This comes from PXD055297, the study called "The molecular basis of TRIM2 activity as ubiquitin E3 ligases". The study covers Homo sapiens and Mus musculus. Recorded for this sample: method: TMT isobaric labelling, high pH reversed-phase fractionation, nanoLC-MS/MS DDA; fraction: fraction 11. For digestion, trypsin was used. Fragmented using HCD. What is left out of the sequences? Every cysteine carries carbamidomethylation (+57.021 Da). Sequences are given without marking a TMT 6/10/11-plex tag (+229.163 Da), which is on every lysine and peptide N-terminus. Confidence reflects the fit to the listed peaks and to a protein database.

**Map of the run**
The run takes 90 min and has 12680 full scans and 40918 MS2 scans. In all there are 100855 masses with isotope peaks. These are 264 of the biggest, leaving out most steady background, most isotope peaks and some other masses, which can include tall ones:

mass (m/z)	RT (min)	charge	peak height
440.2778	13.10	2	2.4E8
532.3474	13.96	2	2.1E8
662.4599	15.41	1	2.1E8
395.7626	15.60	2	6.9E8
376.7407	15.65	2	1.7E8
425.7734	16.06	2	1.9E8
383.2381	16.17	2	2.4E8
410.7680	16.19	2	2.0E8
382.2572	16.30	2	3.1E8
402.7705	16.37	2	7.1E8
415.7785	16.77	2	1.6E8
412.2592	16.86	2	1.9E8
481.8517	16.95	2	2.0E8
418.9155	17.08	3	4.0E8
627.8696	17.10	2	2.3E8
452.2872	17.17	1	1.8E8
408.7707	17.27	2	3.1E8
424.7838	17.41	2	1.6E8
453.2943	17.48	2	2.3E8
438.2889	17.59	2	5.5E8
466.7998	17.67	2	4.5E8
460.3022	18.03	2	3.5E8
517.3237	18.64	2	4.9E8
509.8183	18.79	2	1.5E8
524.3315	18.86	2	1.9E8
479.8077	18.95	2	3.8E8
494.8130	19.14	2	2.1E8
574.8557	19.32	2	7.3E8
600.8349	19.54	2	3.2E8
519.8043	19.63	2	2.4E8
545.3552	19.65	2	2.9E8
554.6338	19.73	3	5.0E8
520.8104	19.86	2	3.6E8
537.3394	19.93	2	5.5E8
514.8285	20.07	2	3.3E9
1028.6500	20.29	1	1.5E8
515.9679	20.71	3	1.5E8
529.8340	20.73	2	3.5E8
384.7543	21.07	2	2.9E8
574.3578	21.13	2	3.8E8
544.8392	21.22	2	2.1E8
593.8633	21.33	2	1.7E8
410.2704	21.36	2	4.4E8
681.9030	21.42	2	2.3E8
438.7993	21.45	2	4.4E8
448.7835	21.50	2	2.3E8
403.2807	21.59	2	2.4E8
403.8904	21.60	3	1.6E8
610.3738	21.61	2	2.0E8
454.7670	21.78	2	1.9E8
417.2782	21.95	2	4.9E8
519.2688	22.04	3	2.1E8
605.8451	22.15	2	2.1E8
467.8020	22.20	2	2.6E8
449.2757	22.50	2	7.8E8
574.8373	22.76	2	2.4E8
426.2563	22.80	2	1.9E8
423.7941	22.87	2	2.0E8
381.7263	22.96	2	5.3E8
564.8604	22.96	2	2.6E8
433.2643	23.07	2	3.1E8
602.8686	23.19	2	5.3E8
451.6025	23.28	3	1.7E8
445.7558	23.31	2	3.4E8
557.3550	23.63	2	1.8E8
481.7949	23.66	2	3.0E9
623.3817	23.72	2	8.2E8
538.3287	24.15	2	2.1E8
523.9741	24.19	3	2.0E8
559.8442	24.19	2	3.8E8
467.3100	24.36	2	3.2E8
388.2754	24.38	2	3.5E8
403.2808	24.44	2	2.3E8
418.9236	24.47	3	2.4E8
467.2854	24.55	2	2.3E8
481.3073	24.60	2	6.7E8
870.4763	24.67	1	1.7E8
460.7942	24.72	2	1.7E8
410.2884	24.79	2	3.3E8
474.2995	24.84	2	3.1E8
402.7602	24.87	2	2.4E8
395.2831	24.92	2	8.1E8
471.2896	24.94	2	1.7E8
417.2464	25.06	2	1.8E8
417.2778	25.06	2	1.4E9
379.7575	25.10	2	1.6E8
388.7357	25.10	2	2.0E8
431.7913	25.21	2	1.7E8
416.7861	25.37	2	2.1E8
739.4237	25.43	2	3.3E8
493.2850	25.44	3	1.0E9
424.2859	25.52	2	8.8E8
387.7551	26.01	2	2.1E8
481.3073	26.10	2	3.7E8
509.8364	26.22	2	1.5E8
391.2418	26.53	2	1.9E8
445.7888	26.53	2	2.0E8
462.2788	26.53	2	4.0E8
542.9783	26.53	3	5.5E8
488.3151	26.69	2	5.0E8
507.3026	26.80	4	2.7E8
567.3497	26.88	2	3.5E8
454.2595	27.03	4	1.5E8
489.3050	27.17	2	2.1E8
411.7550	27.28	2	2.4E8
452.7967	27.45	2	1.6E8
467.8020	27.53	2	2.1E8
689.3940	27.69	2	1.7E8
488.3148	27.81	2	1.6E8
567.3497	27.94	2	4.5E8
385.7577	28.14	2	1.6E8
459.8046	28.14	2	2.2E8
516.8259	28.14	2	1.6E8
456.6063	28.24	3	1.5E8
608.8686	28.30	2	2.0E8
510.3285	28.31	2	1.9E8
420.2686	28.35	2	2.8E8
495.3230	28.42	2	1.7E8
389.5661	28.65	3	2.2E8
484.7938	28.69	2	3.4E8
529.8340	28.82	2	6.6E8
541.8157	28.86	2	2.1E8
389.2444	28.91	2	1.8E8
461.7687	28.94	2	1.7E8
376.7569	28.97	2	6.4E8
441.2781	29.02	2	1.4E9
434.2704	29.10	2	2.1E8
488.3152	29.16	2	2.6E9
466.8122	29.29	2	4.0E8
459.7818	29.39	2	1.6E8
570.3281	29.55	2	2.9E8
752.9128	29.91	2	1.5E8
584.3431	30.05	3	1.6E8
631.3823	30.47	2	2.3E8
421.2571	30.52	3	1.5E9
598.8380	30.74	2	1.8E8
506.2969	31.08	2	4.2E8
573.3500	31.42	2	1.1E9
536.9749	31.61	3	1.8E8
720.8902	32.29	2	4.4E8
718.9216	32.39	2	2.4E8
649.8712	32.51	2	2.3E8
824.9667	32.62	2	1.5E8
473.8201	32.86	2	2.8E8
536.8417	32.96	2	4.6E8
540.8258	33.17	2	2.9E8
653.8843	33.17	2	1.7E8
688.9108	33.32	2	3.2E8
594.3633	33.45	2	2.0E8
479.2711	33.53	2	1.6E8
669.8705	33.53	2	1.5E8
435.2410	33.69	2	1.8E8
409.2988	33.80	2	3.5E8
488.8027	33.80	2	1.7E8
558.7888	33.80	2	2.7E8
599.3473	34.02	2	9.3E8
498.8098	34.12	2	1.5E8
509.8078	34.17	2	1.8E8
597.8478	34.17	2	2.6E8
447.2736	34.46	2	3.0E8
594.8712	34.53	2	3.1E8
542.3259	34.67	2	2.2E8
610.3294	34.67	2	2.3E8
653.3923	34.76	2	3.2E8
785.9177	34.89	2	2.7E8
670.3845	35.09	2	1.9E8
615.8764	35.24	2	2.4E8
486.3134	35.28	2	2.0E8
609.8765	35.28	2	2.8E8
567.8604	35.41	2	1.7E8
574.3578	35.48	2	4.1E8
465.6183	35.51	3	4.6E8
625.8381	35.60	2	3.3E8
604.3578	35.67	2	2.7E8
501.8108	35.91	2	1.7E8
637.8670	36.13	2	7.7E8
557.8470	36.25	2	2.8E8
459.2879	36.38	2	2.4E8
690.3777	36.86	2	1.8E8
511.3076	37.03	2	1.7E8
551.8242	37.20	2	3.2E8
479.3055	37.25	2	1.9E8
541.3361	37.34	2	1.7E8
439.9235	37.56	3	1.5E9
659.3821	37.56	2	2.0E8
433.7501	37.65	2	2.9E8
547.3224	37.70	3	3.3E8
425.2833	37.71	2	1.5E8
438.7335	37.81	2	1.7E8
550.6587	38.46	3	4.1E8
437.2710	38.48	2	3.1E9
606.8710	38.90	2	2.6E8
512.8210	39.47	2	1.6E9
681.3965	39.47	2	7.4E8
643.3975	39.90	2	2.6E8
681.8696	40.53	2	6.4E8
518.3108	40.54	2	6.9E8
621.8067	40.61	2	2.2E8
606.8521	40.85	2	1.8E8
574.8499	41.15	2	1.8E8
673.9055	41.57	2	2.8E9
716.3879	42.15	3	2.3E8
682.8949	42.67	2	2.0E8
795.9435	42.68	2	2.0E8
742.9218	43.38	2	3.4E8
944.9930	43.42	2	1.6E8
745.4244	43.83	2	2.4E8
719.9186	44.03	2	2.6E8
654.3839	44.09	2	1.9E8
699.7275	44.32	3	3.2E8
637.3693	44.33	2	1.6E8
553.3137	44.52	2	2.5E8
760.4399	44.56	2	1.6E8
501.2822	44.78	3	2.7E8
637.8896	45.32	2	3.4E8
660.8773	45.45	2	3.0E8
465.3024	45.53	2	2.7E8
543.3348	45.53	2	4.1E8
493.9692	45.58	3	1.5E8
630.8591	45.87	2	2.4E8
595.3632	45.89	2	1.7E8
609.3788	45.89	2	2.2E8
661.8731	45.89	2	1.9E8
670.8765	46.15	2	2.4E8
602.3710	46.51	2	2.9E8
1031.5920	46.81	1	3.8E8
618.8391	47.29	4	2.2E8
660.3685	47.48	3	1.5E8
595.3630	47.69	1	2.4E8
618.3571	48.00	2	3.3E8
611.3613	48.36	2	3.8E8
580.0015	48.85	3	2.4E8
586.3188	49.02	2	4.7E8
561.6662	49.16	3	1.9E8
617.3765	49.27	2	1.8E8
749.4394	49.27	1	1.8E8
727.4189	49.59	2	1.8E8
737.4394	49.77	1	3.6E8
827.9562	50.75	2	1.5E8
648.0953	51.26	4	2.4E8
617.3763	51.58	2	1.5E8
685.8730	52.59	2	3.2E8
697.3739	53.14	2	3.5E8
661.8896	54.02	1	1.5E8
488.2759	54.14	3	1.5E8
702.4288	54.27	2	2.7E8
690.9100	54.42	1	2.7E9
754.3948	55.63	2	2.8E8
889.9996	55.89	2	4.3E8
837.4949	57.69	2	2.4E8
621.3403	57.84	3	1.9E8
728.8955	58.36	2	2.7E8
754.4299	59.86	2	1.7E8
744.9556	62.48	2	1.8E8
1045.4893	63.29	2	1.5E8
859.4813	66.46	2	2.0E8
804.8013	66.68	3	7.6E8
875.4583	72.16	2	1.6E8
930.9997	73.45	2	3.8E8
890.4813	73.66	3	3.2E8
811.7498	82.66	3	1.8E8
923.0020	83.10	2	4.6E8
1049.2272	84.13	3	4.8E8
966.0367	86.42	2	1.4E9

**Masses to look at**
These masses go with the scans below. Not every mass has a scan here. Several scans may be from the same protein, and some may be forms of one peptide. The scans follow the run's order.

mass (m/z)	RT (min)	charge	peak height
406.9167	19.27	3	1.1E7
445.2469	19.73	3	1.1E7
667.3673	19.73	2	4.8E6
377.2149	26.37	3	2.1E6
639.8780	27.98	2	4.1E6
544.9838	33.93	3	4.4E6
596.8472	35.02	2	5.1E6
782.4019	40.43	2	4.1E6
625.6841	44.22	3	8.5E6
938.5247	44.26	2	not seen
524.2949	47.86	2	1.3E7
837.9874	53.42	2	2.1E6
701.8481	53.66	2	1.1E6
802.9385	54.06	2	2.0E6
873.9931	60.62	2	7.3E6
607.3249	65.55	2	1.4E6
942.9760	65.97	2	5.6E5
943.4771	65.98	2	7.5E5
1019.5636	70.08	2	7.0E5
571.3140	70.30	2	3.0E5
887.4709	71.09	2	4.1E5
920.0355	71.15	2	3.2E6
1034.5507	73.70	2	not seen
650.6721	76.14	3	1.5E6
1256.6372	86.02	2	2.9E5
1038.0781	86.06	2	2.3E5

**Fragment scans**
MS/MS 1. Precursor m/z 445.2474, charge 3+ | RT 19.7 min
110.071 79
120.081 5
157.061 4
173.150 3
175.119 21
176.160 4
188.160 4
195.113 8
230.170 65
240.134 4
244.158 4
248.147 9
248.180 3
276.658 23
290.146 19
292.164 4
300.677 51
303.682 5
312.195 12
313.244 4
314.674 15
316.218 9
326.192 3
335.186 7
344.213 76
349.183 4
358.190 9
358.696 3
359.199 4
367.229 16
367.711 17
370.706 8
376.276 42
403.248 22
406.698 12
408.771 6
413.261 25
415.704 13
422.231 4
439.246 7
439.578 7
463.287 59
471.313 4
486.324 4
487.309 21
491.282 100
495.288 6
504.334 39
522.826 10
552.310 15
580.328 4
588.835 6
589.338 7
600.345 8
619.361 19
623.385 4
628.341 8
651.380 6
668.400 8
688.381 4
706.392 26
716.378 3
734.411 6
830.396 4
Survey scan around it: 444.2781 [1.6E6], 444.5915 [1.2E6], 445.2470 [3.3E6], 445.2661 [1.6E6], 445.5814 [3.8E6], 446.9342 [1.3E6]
Potential peptides:
1. NFHSDQK (high)
Annotation: [(110.071, "H immonium"), (120.081, "F immonium"), (230.170, "tag ion"), (244.158, "y2-NH3++"), (314.674, "b3++"), (316.218, "a1"), (344.213, "b1"), (349.183, "b4-H2O++"), (358.190, "b4++"), (376.276, "y1"), (406.698, "b5-H2O++"), (415.704, "b5++"), (422.231, "y5++"), (439.246, "p-H2O+++"), (439.578, "p-H2O+++ isotope"), (463.287, "a2"), (486.324, "y2-H2O"), (487.309, "y2-NH3"), (491.282, "b2"), (504.334, "y2"), (600.345, "a3"), (619.361, "y3"), (628.341, "b3"), (688.381, "y4-H2O"), (706.392, "y4"), (830.396, "b5")]

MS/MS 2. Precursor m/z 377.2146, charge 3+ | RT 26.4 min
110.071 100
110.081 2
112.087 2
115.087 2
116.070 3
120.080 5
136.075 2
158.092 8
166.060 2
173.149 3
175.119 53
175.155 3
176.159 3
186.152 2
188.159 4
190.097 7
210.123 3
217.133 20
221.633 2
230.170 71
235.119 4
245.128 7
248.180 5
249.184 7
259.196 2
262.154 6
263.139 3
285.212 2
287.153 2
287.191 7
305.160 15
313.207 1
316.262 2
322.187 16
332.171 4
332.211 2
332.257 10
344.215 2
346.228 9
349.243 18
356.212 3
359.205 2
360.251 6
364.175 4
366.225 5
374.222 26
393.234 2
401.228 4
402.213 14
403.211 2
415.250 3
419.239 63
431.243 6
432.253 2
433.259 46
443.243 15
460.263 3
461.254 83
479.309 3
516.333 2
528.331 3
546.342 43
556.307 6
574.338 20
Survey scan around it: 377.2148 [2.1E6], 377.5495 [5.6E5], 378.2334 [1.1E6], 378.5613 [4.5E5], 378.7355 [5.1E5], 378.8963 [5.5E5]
Potential peptides:
1. GSSLHPFR (high)
Annotation: [(110.071, "H immonium"), (112.087, "R-NH3 immonium"), (120.080, "F immonium"), (158.092, "y1-NH3"), (175.119, "y1"), (210.123, "y3++"), (217.133, "int. PF-CO"), (230.170, "tag ion"), (235.119, "int. HP"), (245.128, "int. PF"), (259.196, "a1"), (287.191, "b1"), (305.160, "y2-NH3"), (322.187, "y2"), (346.228, "a2"), (356.212, "b2-H2O"), (374.222, "b2"), (401.228, "y3-H2O"), (402.213, "y3-NH3"), (419.239, "y3"), (433.259, "a3"), (443.243, "b3-H2O"), (461.254, "b3"), (546.342, "a4"), (574.338, "b4")]

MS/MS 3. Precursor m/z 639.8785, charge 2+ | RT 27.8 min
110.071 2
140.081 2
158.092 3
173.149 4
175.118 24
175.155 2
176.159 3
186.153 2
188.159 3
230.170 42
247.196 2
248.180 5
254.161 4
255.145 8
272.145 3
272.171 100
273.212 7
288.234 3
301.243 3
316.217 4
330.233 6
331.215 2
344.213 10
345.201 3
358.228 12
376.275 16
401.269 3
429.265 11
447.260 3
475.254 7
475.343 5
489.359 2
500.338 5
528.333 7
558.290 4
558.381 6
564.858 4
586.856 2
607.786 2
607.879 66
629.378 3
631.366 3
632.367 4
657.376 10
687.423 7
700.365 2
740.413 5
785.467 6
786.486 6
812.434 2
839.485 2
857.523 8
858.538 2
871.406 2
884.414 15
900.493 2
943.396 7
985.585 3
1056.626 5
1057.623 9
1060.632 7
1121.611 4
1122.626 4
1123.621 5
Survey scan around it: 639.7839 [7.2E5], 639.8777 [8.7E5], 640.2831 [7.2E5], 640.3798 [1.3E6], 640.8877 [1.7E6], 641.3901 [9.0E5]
Potential peptides:
1. QAVEM[Oxidation]VK (fairly high)
Annotation: [(230.170, "tag ion"), (330.233, "a1"), (358.228, "b1"), (376.275, "y1"), (401.269, "a2"), (429.265, "b2"), (475.343, "y2"), (500.338, "a3"), (528.333, "b3"), (558.381, "y3-CH4SO"), (607.879, "p-CH4SO++"), (629.378, "a4"), (631.366, "p-NH3++"), (657.376, "b4"), (687.423, "y4-CH4SO"), (740.413, "b5-CH4SO"), (786.486, "y5-CH4SO"), (839.485, "b6-CH4SO"), (857.523, "y6-CH4SO")]

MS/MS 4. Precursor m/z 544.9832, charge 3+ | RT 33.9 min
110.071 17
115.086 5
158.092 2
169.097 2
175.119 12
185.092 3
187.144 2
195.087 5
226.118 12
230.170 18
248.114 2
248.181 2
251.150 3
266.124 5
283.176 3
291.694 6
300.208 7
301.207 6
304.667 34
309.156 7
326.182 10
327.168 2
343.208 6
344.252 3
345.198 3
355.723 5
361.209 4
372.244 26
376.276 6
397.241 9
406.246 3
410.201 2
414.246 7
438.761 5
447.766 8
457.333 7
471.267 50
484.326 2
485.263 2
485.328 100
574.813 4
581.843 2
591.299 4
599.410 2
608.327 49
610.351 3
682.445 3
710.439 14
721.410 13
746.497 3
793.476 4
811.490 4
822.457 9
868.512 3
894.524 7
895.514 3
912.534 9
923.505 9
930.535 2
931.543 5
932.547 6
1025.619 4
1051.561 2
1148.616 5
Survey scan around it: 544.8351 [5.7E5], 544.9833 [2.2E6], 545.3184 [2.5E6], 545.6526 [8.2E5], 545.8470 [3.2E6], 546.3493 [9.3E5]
Potential peptides:
1. AALPQTTIHGAPAR (high)
Annotation: [(110.071, "H immonium"), (158.092, "y1-NH3"), (169.097, "int. AP"), (175.119, "y1"), (195.087, "int. HG"), (226.118, "int. PQ"), (230.170, "tag ion"), (251.150, "int. IH"), (266.124, "int. HGA"), (301.207, "b1"), (304.667, "y6++"), (309.156, "int. PQT-H2O"), (326.182, "y3-NH3"), (327.168, "int. PQT"), (343.208, "y3"), (344.252, "a2"), (361.209, "y7++"), (372.244, "b2"), (414.246, "y4"), (457.333, "a3"), (471.267, "y5"), (485.328, "b3"), (574.813, "y11++"), (581.843, "b9++"), (591.299, "y6-NH3"), (608.327, "y6"), (610.351, "b10++"), (682.445, "a5"), (710.439, "b5"), (721.410, "y7"), (793.476, "b6-H2O"), (811.490, "b6"), (822.457, "y8"), (894.524, "b7-H2O"), (895.514, "b7-NH3"), (912.534, "b7"), (923.505, "y9"), (1025.619, "b8"), (1051.561, "y10"), (1148.616, "y11")]

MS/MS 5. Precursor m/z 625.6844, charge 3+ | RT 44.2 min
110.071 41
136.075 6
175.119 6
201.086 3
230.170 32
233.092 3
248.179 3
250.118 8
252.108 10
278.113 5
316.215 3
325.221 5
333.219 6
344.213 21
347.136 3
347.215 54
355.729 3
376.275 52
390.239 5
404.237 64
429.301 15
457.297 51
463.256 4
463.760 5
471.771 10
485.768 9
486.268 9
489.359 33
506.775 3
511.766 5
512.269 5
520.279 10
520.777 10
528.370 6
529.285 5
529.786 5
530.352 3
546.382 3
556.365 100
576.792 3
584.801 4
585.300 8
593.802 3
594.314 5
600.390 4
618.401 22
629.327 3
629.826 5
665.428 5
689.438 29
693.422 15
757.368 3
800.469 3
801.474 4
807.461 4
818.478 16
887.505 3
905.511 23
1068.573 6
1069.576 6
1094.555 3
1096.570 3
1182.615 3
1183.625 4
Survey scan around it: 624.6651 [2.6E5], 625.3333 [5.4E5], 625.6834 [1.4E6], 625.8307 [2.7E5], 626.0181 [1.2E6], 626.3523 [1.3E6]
Potential peptides:
1. NIVHNYSEAEIK (high)
Annotation: [(110.071, "H immonium"), (136.075, "Y immonium"), (201.086, "int. EA"), (230.170, "tag ion"), (250.118, "int. NY-CO"), (252.108, "int. HN"), (278.113, "int. NY"), (316.215, "a1"), (344.213, "b1"), (347.215, "b4++"), (376.275, "y1"), (404.237, "b5++"), (429.301, "a2"), (457.297, "b2"), (485.768, "b6++"), (486.268, "b6++ isotope"), (489.359, "y2"), (520.279, "b7-H2O++"), (520.777, "b7-H2O++ isotope"), (528.370, "a3"), (529.285, "b7++"), (529.786, "b7++ isotope"), (556.365, "b3"), (584.801, "b8-H2O++"), (593.802, "b8++"), (600.390, "y3-H2O"), (618.401, "y3"), (629.327, "b9++"), (629.826, "b9++ isotope"), (665.428, "a4"), (689.438, "y4"), (693.422, "b4"), (800.469, "y5-H2O"), (807.461, "b5"), (818.478, "y5"), (887.505, "y6-H2O"), (905.511, "y6"), (1068.573, "y7"), (1069.576, "y7 isotope"), (1182.615, "y8"), (1183.625, "y8 isotope")]

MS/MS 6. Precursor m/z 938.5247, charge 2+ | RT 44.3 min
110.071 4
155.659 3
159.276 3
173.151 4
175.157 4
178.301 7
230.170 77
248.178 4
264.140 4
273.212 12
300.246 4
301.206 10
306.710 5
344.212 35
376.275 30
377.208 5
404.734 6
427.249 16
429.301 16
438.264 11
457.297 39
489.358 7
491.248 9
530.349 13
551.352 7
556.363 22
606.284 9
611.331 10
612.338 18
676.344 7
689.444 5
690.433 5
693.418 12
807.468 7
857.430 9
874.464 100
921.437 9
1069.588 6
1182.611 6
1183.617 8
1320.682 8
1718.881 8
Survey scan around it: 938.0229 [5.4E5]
Potential peptides:
1. NIVHNYSEAEIK at M+1 (high)
Annotation: [(110.071, "H immonium"), (230.170, "tag ion"), (344.212, "b1"), (376.275, "y1"), (429.301, "a2"), (457.297, "b2"), (489.358, "y2"), (556.363, "b3"), (689.444, "y4"), (693.418, "b4"), (807.468, "b5"), (1182.611, "y8"), (1183.617, "y8 isotope")]

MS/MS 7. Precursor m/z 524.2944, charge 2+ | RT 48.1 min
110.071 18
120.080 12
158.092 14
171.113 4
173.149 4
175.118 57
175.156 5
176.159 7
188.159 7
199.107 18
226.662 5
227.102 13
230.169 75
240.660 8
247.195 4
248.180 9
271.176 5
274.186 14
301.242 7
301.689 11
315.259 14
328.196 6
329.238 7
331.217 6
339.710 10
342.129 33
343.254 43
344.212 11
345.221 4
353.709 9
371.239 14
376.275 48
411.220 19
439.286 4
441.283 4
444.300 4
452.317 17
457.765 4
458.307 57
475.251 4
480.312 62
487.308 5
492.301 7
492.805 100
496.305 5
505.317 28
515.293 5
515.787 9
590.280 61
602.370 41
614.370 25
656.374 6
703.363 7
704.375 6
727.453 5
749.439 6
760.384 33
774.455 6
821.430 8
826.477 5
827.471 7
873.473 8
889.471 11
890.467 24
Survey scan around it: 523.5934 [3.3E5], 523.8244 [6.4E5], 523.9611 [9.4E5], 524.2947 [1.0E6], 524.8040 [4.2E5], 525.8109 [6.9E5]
Potential peptides:
1. NMDLGLR (high)
Annotation: [(158.092, "y1-NH3"), (175.118, "y1"), (230.169, "tag ion"), (271.176, "y2-NH3"), (328.196, "y3-NH3"), (344.212, "b1"), (345.221, "y3"), (441.283, "y4-NH3"), (458.307, "y4"), (475.251, "b2"), (515.293, "p-H2O++"), (590.280, "b3"), (703.363, "b4"), (704.375, "y6"), (760.384, "b5"), (873.473, "b6")]

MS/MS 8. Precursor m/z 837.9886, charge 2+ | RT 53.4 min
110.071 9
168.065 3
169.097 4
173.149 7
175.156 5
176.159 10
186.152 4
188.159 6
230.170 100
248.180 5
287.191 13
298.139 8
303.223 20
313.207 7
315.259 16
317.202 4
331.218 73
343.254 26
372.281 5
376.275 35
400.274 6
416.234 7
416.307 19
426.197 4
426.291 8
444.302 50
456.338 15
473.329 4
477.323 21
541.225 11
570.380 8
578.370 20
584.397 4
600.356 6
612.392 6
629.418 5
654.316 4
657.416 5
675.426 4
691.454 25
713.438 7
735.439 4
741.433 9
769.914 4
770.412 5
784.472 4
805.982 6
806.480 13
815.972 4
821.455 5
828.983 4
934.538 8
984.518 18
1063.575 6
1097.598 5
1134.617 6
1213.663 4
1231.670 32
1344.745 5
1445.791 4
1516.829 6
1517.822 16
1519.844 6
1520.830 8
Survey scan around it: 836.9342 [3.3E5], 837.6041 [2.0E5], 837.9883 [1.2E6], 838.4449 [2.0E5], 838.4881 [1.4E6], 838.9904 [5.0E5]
Potential peptides:
1. TLPAEQDLTTK (high)
Annotation: [(169.097, "int. PA"), (230.170, "tag ion"), (298.139, "int. PAE"), (303.223, "a1"), (331.218, "b1"), (376.275, "y1"), (416.307, "a2"), (426.197, "int. PAEQ"), (426.291, "b2-H2O"), (444.302, "b2"), (477.323, "y2"), (541.225, "int. PAEQD"), (578.370, "y3"), (584.397, "a4"), (612.392, "b4"), (691.454, "y4"), (713.438, "a5"), (741.433, "b5"), (806.480, "y5"), (828.983, "p-H2O++"), (934.538, "y6"), (984.518, "b7"), (1063.575, "y7"), (1097.598, "b8"), (1134.617, "y8"), (1213.663, "y9-H2O"), (1231.670, "y9"), (1344.745, "y10")]

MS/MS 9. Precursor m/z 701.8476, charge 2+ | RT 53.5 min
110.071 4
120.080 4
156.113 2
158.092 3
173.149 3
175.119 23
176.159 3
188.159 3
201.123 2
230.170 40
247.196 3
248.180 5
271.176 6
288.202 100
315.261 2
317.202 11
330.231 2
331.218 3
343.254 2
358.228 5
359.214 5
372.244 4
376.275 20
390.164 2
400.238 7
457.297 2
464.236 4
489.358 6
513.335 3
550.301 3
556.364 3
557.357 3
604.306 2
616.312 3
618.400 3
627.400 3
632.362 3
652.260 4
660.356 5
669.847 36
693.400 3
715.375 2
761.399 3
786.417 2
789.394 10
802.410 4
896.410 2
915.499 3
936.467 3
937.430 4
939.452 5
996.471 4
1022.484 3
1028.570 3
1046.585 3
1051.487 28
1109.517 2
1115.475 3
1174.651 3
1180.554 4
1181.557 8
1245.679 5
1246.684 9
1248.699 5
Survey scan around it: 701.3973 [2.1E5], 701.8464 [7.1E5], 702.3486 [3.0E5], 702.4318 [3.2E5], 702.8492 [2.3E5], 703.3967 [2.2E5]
Potential peptides:
1. SM[Oxidation]PYEFDIR (high)
Annotation: [(120.080, "F immonium"), (158.092, "y1-NH3"), (175.119, "y1"), (230.170, "tag ion"), (271.176, "y2-NH3"), (288.202, "y2"), (317.202, "b1"), (390.164, "int. PYE"), (400.238, "b2-CH4SO"), (464.236, "b2"), (550.301, "y4"), (652.260, "int. PYEFD"), (660.356, "b4-CH4SO"), (669.847, "p-CH4SO++"), (789.394, "b5-CH4SO"), (936.467, "b6-CH4SO"), (939.452, "y7"), (1051.487, "b7-CH4SO")]

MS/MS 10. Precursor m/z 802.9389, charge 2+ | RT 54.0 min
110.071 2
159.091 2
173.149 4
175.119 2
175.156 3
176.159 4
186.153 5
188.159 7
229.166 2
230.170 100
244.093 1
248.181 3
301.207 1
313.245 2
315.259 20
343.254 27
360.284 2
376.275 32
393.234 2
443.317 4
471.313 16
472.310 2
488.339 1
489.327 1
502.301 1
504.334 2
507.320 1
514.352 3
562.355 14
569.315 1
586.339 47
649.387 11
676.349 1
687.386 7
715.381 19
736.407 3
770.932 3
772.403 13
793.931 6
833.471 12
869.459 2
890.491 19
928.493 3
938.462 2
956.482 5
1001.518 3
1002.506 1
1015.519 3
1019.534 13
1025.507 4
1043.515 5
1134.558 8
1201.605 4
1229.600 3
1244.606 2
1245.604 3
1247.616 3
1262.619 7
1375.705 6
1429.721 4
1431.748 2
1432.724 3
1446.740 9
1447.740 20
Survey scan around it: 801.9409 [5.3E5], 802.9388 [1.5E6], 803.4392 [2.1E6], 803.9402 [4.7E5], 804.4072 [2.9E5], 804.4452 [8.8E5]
Potential peptides:
1. LQDEGPSSWK (high)
Annotation: [(159.091, "W immonium"), (230.170, "tag ion"), (244.093, "int. QD"), (315.259, "a1"), (343.254, "b1"), (376.275, "y1"), (443.317, "a2"), (471.313, "b2"), (562.355, "y2"), (569.315, "b3-NH3"), (586.339, "b3"), (649.387, "y3"), (687.386, "a4"), (715.381, "b4"), (772.403, "b5"), (793.931, "p-H2O++"), (833.471, "y5"), (869.459, "b6"), (890.491, "y6"), (928.493, "a7"), (956.482, "b7"), (1001.518, "y7-H2O"), (1002.506, "y7-NH3"), (1015.519, "a8"), (1019.534, "y7"), (1025.507, "b8-H2O"), (1043.515, "b8"), (1134.558, "y8"), (1201.605, "a9"), (1229.600, "b9"), (1244.606, "y9-H2O"), (1245.604, "y9-NH3"), (1262.619, "y9")]

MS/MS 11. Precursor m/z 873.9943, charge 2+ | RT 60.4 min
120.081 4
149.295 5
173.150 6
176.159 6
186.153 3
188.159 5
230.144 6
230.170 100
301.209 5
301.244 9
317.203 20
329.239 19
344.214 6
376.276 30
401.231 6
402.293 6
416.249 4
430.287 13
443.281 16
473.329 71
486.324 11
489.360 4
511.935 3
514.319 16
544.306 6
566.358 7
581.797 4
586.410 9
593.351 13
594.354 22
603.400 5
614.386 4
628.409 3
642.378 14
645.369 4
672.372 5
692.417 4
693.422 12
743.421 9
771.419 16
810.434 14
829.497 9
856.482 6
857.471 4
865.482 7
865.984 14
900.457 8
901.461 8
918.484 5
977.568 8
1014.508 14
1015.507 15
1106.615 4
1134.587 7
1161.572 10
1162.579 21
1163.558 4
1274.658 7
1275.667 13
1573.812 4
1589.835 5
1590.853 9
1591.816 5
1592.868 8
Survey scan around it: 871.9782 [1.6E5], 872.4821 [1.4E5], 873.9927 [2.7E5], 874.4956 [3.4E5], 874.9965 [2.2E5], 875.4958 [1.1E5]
Potential peptides:
1. VNAQEENFLPK (high)
Annotation: [(120.081, "F immonium"), (230.170, "tag ion"), (301.244, "a1"), (329.239, "b1"), (376.276, "y1"), (443.281, "b2"), (473.329, "y2"), (486.324, "a3"), (514.319, "b3"), (544.306, "y7-H2O++"), (586.410, "y3"), (614.386, "a4"), (642.378, "b4"), (743.421, "a5"), (771.419, "b5"), (865.482, "p-NH3++"), (865.984, "p-NH3++ isotope"), (900.457, "b6"), (901.461, "b6 isotope"), (1014.508, "b7"), (1015.507, "b7 isotope"), (1161.572, "b8"), (1274.658, "b9")]

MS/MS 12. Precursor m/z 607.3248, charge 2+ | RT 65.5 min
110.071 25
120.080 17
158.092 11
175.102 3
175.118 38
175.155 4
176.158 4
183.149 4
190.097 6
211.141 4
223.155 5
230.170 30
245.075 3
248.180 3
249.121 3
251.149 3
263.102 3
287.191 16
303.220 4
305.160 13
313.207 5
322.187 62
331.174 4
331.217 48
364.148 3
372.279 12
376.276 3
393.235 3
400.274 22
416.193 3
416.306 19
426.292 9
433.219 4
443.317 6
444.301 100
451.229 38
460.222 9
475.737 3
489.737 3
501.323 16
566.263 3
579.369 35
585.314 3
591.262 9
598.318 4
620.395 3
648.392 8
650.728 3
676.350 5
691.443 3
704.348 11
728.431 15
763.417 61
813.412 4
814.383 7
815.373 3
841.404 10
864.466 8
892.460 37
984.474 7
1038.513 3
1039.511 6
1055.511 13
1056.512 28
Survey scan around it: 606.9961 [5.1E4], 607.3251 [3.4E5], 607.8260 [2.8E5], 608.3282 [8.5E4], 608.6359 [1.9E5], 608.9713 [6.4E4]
Potential peptides:
1. GITFDEFR (high)
Annotation: [(120.080, "F immonium"), (158.092, "y1-NH3"), (175.118, "y1"), (230.170, "tag ion"), (245.075, "int. DE"), (249.121, "int. TF"), (263.102, "int. FD"), (287.191, "b1"), (305.160, "y2-NH3"), (322.187, "y2"), (364.148, "int. TFD"), (372.279, "a2"), (400.274, "b2"), (433.219, "y3-H2O"), (451.229, "y3"), (501.323, "b3"), (598.318, "p-H2O++"), (620.395, "a4"), (648.392, "b4"), (763.417, "b5"), (864.466, "a6"), (892.460, "b6")]

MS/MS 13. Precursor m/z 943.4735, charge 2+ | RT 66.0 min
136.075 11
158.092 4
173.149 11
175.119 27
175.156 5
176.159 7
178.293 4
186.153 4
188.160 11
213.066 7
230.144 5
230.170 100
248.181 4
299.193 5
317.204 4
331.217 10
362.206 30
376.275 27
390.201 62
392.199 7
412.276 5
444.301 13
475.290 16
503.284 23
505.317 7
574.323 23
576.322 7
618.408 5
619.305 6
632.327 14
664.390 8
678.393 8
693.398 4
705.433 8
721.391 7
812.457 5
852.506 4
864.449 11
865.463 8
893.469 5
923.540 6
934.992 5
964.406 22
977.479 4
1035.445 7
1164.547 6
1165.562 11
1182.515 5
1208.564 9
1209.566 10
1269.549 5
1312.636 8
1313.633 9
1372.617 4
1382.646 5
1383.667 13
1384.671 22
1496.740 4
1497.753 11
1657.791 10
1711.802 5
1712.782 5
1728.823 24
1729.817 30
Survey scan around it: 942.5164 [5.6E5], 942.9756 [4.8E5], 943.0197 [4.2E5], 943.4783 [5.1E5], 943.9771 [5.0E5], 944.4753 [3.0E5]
Potential peptides:
1. CIAFGN[Deamidated]EGEYVAAVR (fairly high)
Annotation: [(136.075, "Y immonium"), (158.092, "y1-NH3"), (175.119, "y1"), (230.170, "tag ion"), (362.206, "a1"), (390.201, "b1"), (475.290, "a2"), (503.284, "b2"), (574.323, "b3"), (678.393, "y6"), (693.398, "a4"), (721.391, "b4"), (864.449, "y8"), (1165.562, "y11"), (1208.564, "b9"), (1209.566, "b9 isotope"), (1312.636, "y12"), (1313.633, "y12 isotope"), (1383.667, "y13"), (1384.671, "y13 isotope"), (1496.740, "y14"), (1711.802, "b14")]

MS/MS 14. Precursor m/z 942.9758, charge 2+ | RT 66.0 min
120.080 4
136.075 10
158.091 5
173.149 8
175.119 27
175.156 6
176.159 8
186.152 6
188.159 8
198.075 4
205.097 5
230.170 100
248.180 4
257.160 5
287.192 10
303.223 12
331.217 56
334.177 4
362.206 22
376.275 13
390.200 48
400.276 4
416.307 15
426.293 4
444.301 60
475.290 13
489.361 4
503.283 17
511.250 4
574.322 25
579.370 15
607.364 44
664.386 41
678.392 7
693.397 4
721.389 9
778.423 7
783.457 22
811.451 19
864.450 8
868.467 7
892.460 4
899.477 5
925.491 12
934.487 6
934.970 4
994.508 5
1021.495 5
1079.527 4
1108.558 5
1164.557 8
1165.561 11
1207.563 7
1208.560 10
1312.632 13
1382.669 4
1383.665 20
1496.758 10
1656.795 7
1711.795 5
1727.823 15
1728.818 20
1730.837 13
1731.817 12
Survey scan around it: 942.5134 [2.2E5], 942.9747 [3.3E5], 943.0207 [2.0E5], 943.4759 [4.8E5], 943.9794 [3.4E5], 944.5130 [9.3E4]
Relative to scan 13, the neutral mass is about 1.00 Da lighter. Shared peaks include that scan's b1, b2, b3, b4, y1, y6 and y8. Shifted by that mass: scan 13's b9 to 1207.563, y11 to 1164.557, y13 to 1382.669.
Potential peptides:
1. CIAFGNEGEYVAAVR (high)
Annotation: [(120.080, "F immonium"), (136.075, "Y immonium"), (158.091, "y1-NH3"), (175.119, "y1"), (230.170, "tag ion"), (257.160, "y2-NH3"), (334.177, "int. YVA"), (362.206, "a1"), (390.200, "b1"), (475.290, "a2"), (503.283, "b2"), (574.322, "b3"), (678.392, "y6"), (693.397, "a4"), (721.389, "b4"), (864.450, "y8"), (892.460, "b6"), (1021.495, "b7"), (1164.557, "y11"), (1207.563, "b9"), (1208.560, "b9 isotope"), (1382.669, "y13")]

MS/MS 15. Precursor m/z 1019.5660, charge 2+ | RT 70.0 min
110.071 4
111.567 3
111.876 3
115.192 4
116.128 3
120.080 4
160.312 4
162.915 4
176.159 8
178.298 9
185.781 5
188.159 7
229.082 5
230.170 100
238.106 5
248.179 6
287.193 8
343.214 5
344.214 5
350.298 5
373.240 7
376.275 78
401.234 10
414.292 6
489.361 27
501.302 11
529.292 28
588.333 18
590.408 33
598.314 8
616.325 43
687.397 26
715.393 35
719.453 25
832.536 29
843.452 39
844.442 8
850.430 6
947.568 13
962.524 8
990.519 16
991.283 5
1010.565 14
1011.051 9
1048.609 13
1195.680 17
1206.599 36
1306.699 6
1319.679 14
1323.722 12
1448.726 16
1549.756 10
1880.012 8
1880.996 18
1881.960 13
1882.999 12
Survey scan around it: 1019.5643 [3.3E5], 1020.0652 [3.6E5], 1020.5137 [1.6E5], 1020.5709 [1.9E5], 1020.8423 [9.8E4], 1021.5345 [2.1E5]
Potential peptides:
1. GGGQSVQFTDIETLK (high)
Annotation: [(120.080, "F immonium"), (230.170, "tag ion"), (287.193, "b1"), (344.214, "b2"), (373.240, "a3"), (376.275, "y1"), (401.234, "b3"), (489.361, "y2"), (501.302, "a4"), (529.292, "b4"), (588.333, "a5"), (590.408, "y3"), (598.314, "b5-H2O"), (616.325, "b5"), (687.397, "a6"), (715.393, "b6"), (719.453, "y4"), (832.536, "y5"), (843.452, "b7"), (947.568, "y6"), (962.524, "a8"), (990.519, "b8"), (1010.565, "p-H2O++"), (1011.051, "p-NH3++"), (1048.609, "y7"), (1195.680, "y8"), (1206.599, "b10"), (1306.699, "y9-NH3"), (1319.679, "b11"), (1323.722, "y9"), (1448.726, "b12"), (1549.756, "b13")]

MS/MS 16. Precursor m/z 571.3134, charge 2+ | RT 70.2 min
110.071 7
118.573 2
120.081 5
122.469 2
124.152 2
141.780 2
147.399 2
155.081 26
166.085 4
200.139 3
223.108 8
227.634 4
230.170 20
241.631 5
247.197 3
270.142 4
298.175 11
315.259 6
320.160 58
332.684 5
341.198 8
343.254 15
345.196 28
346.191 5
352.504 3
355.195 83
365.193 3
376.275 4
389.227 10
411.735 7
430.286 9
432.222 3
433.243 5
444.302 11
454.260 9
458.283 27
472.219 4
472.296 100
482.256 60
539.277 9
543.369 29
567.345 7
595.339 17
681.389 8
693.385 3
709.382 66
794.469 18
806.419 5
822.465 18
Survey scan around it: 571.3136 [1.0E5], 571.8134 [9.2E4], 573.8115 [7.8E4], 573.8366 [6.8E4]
Potential peptides:
1. DHINLPGF (high)
Annotation: [(110.071, "H immonium"), (120.081, "F immonium"), (155.081, "int. PG"), (166.085, "y1"), (223.108, "y2"), (230.170, "tag ion"), (320.160, "y3"), (345.196, "b1"), (346.191, "b4-H2O++"), (355.195, "b4++"), (365.193, "int. HIN"), (411.735, "b5++"), (433.243, "y4"), (454.260, "a2"), (482.256, "b2"), (567.345, "a3"), (595.339, "b3"), (681.389, "a4"), (709.382, "b4"), (794.469, "a5"), (822.465, "b5")]

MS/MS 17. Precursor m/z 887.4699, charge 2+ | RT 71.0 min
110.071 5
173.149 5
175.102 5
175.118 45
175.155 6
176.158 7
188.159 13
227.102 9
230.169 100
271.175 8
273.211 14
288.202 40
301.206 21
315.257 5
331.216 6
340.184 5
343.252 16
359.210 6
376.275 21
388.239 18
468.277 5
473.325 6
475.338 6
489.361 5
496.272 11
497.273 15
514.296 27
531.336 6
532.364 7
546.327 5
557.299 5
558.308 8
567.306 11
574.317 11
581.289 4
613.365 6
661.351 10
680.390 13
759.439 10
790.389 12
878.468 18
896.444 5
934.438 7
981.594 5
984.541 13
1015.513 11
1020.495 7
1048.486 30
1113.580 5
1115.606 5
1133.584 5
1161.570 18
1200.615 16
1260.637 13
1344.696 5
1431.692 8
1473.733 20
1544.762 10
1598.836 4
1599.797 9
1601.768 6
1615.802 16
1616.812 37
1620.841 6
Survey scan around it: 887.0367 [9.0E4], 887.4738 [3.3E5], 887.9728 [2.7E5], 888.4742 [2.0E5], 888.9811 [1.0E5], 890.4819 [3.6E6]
Potential peptides:
1. ASWSESGNLVPELR (high)
Annotation: [(175.118, "y1"), (227.102, "int. PE"), (230.169, "tag ion"), (271.175, "y2-NH3"), (273.211, "a1"), (288.202, "y2"), (301.206, "b1"), (340.184, "int. PEL"), (388.239, "b2"), (497.273, "y4-NH3"), (514.296, "y4"), (546.327, "a3"), (557.299, "y10++"), (574.317, "b3"), (613.365, "y5"), (661.351, "b4"), (790.389, "b5"), (878.468, "p-H2O++"), (934.438, "b7"), (984.541, "y9"), (1020.495, "a8"), (1048.486, "b8"), (1113.580, "y10"), (1161.570, "b9"), (1200.615, "y11"), (1260.637, "b10"), (1473.733, "y13")]

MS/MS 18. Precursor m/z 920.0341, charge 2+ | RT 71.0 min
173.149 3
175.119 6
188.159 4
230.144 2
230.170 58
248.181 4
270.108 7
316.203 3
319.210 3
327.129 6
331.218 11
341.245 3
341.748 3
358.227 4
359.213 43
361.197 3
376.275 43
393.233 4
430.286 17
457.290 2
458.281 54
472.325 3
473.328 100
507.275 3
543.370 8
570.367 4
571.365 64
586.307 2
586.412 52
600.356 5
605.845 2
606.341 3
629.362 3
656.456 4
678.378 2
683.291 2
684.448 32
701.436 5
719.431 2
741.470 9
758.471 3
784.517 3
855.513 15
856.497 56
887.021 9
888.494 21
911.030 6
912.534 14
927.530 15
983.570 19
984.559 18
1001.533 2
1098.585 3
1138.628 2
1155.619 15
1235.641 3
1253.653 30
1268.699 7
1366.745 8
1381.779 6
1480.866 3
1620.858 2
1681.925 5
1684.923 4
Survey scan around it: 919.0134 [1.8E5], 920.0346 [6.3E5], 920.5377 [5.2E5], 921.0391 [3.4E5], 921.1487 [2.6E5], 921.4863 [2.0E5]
Potential peptides:
1. EVLLGDAGPGDLPK (high)
Annotation: [(230.170, "tag ion"), (270.108, "int. PGD"), (327.129, "int. GPGD"), (331.218, "a1"), (359.213, "b1"), (376.275, "y1"), (430.286, "a2"), (458.281, "b2"), (473.328, "y2"), (543.370, "a3"), (571.365, "b3"), (586.412, "y3"), (656.456, "a4"), (684.448, "b4"), (701.436, "y4"), (741.470, "b5"), (855.513, "y6"), (856.497, "b6"), (911.030, "p-H2O++"), (912.534, "y7"), (927.530, "b7"), (983.570, "y8"), (984.559, "b8"), (1138.628, "b10"), (1155.619, "y10"), (1235.641, "b11-H2O"), (1253.653, "b11"), (1268.699, "y11"), (1366.745, "b12"), (1381.779, "y12"), (1480.866, "y13")]

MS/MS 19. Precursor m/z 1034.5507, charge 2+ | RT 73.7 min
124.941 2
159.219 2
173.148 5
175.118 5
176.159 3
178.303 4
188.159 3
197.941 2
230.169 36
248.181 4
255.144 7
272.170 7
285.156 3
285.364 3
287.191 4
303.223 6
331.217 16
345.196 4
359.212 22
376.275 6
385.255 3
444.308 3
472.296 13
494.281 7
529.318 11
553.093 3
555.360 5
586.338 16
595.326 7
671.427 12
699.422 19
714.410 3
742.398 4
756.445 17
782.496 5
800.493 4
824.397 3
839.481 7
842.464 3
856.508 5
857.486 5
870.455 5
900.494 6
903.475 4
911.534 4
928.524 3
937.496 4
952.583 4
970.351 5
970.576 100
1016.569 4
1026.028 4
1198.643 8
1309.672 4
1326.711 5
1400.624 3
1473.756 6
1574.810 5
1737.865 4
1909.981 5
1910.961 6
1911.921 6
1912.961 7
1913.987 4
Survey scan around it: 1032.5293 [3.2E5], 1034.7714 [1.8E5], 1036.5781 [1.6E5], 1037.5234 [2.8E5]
Potential peptides:
1. TYTFQGTEENIGILPR (high)
Annotation: [(175.118, "y1"), (230.169, "tag ion"), (255.144, "y2-NH3"), (272.170, "y2"), (285.156, "int. NIG"), (303.223, "a1"), (331.217, "b1"), (385.255, "y3"), (494.281, "b2"), (555.360, "y5"), (595.326, "b3"), (742.398, "b4"), (782.496, "y7"), (842.464, "a5"), (870.455, "b5"), (911.534, "y8"), (1026.028, "p-NH3++"), (1198.643, "y11"), (1309.672, "y12-NH3"), (1326.711, "y12"), (1473.756, "y13"), (1574.810, "y14"), (1737.865, "y15")]

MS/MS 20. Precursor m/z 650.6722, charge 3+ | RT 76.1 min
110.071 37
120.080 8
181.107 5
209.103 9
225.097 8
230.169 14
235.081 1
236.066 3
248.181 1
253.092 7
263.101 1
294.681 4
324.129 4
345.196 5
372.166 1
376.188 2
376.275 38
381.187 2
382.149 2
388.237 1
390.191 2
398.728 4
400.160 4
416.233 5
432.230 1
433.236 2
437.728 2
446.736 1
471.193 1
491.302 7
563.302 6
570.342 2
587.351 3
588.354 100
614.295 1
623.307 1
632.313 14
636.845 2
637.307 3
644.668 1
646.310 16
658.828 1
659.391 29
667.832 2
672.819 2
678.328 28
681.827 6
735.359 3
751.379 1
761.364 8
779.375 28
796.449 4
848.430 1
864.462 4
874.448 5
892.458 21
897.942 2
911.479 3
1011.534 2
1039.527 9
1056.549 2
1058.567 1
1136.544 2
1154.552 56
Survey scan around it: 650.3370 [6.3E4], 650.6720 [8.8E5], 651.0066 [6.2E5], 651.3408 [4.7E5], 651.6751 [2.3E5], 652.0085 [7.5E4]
Potential peptides:
1. DAFDTLFDHAPDK (high)
Annotation: [(110.071, "H immonium"), (120.080, "F immonium"), (181.107, "int. HA-CO"), (209.103, "int. HA"), (225.097, "int. DH-CO"), (230.169, "tag ion"), (253.092, "int. DH"), (263.101, "int. FD"), (294.681, "y3++"), (324.129, "int. DHA"), (345.196, "b1"), (376.188, "int. LFD"), (376.275, "y1"), (388.237, "a2"), (398.728, "y5++"), (400.160, "int. FDH"), (416.233, "b2"), (491.302, "y2"), (563.302, "b3"), (570.342, "y3-H2O"), (588.354, "y3"), (636.845, "y9++"), (637.307, "b9-H2O++"), (644.668, "p-H2O+++"), (646.310, "b9++"), (659.391, "y4"), (672.819, "b10-H2O++"), (678.328, "b4"), (681.827, "b10++"), (751.379, "a5"), (761.364, "b5-H2O"), (779.375, "b5"), (796.449, "y5"), (864.462, "a6"), (874.448, "b6-H2O"), (892.458, "b6"), (911.479, "y6"), (1011.534, "a7"), (1039.527, "b7"), (1136.544, "b8-H2O"), (1154.552, "b8")]

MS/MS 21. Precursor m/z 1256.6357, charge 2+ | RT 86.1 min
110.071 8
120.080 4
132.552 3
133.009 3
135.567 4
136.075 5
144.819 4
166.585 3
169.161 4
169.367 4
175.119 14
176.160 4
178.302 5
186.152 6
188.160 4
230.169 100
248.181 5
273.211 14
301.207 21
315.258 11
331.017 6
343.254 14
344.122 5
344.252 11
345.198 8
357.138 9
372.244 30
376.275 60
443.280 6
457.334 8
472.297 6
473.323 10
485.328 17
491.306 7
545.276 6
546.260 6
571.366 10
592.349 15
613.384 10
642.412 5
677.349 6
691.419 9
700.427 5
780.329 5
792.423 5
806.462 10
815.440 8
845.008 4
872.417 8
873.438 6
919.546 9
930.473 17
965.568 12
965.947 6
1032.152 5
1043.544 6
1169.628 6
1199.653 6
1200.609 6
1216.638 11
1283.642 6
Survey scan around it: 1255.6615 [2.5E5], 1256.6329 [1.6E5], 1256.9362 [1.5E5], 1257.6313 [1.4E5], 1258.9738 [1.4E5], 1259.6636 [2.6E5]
Potential peptides:
1. AAIQSDDLWDSFNEVTDK (high)
Annotation: [(120.080, "F immonium"), (230.169, "tag ion"), (273.211, "a1"), (301.207, "b1"), (344.252, "a2"), (372.244, "b2"), (376.275, "y1"), (457.334, "a3"), (485.328, "b3"), (491.306, "y2"), (592.349, "y3"), (613.384, "b4"), (691.419, "y4"), (700.427, "b5"), (815.440, "b6"), (930.473, "b7"), (1043.544, "b8"), (1283.642, "y9")]

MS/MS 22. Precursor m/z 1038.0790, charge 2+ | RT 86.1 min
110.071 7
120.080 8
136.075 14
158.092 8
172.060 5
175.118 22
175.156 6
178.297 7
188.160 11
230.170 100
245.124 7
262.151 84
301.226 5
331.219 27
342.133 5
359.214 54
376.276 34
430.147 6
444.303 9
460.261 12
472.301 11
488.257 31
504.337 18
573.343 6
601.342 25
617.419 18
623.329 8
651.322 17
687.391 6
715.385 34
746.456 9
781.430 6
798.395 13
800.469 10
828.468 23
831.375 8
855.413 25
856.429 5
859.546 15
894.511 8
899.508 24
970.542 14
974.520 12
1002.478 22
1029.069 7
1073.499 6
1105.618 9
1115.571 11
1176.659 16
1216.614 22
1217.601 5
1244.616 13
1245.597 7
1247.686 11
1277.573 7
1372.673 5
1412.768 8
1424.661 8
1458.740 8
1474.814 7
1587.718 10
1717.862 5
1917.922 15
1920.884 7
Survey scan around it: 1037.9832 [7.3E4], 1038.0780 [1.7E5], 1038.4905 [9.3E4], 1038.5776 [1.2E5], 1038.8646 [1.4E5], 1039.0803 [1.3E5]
Potential peptides:
1. ELENLAAMDLELQK (high)
Annotation: [(230.170, "tag ion"), (331.219, "a1"), (359.214, "b1"), (376.276, "y1"), (444.303, "a2"), (472.301, "b2"), (504.337, "y2"), (573.343, "a3"), (601.342, "b3"), (617.419, "y3"), (687.391, "a4"), (715.385, "b4"), (746.456, "y4"), (800.469, "a5"), (828.468, "b5"), (859.546, "y5"), (899.508, "b6"), (970.542, "b7"), (1029.069, "p-H2O++"), (1105.618, "y7"), (1176.659, "y8"), (1216.614, "b9"), (1247.686, "y9"), (1458.740, "b11"), (1474.814, "y11")]

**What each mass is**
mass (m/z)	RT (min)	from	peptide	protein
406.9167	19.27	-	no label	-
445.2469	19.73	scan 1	NFHSDQK	Wdr75
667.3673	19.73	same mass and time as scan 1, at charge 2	NFHSDQK	Wdr75
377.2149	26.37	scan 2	GSSLHPFR	Sulf2
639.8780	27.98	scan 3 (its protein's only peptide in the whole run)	QAVEM[Oxidation]VK	Hspa13 (rests on one peptide)
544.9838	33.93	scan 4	AALPQTTIHGAPAR	Prr36
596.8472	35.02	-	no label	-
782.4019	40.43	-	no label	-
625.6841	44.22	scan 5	NIVHNYSEAEIK	Epn1 (or a close relative)
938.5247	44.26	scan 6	NIVHNYSEAEIK at M+1	Epn1 (or a close relative)
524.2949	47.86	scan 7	NMDLGLR	Sulf2
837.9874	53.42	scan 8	TLPAEQDLTTK	Psma1
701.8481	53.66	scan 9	SM[Oxidation]PYEFDIR	Sulf2
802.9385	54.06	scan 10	LQDEGPSSWK	Slc33a1
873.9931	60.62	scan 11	VNAQEENFLPK	Sulf2
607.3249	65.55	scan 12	GITFDEFR	Micu3
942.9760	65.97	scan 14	CIAFGNEGEYVAAVR	Wdr75
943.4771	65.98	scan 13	CIAFGN[Deamidated]EGEYVAAVR	Wdr75
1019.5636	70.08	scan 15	GGGQSVQFTDIETLK	Kif23
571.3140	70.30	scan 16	DHINLPGF	Pnp
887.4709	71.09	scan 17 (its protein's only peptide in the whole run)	ASWSESGNLVPELR	Faap100 (rests on one peptide)
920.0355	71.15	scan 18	EVLLGDAGPGDLPK	Slc33a1
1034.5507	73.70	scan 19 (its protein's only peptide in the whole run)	TYTFQGTEENIGILPR	Kif20b (rests on one peptide)
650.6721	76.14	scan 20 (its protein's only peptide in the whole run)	DAFDTLFDHAPDK	Parva (or a close relative) (rests on one peptide)
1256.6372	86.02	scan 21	AAIQSDDLWDSFNEVTDK	Lnpep
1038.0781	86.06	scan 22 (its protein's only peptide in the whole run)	ELENLAAMDLELQK	Chgb (rests on one peptide)

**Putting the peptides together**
- Scans 1, 13 and 14: 2 peptides of WD repeat-containing protein 75 (Wdr75, Q3U821). These scans cover residues 159-173 and 231-237 of its 830 residues.
- Scans 2, 7, 9 and 11: 4 peptides of Extracellular sulfatase Sulf-2 (Sulf2, Q8CFG0). These scans cover residues 332-340, 428-438, 684-691 and 833-839 of its 875 residues.
- Scans 10 and 18: 2 peptides of Acetyl-coenzyme A transporter 1 (Slc33a1, Q99J27). These scans cover residues 50-63 and 536-545 of its 550 residues.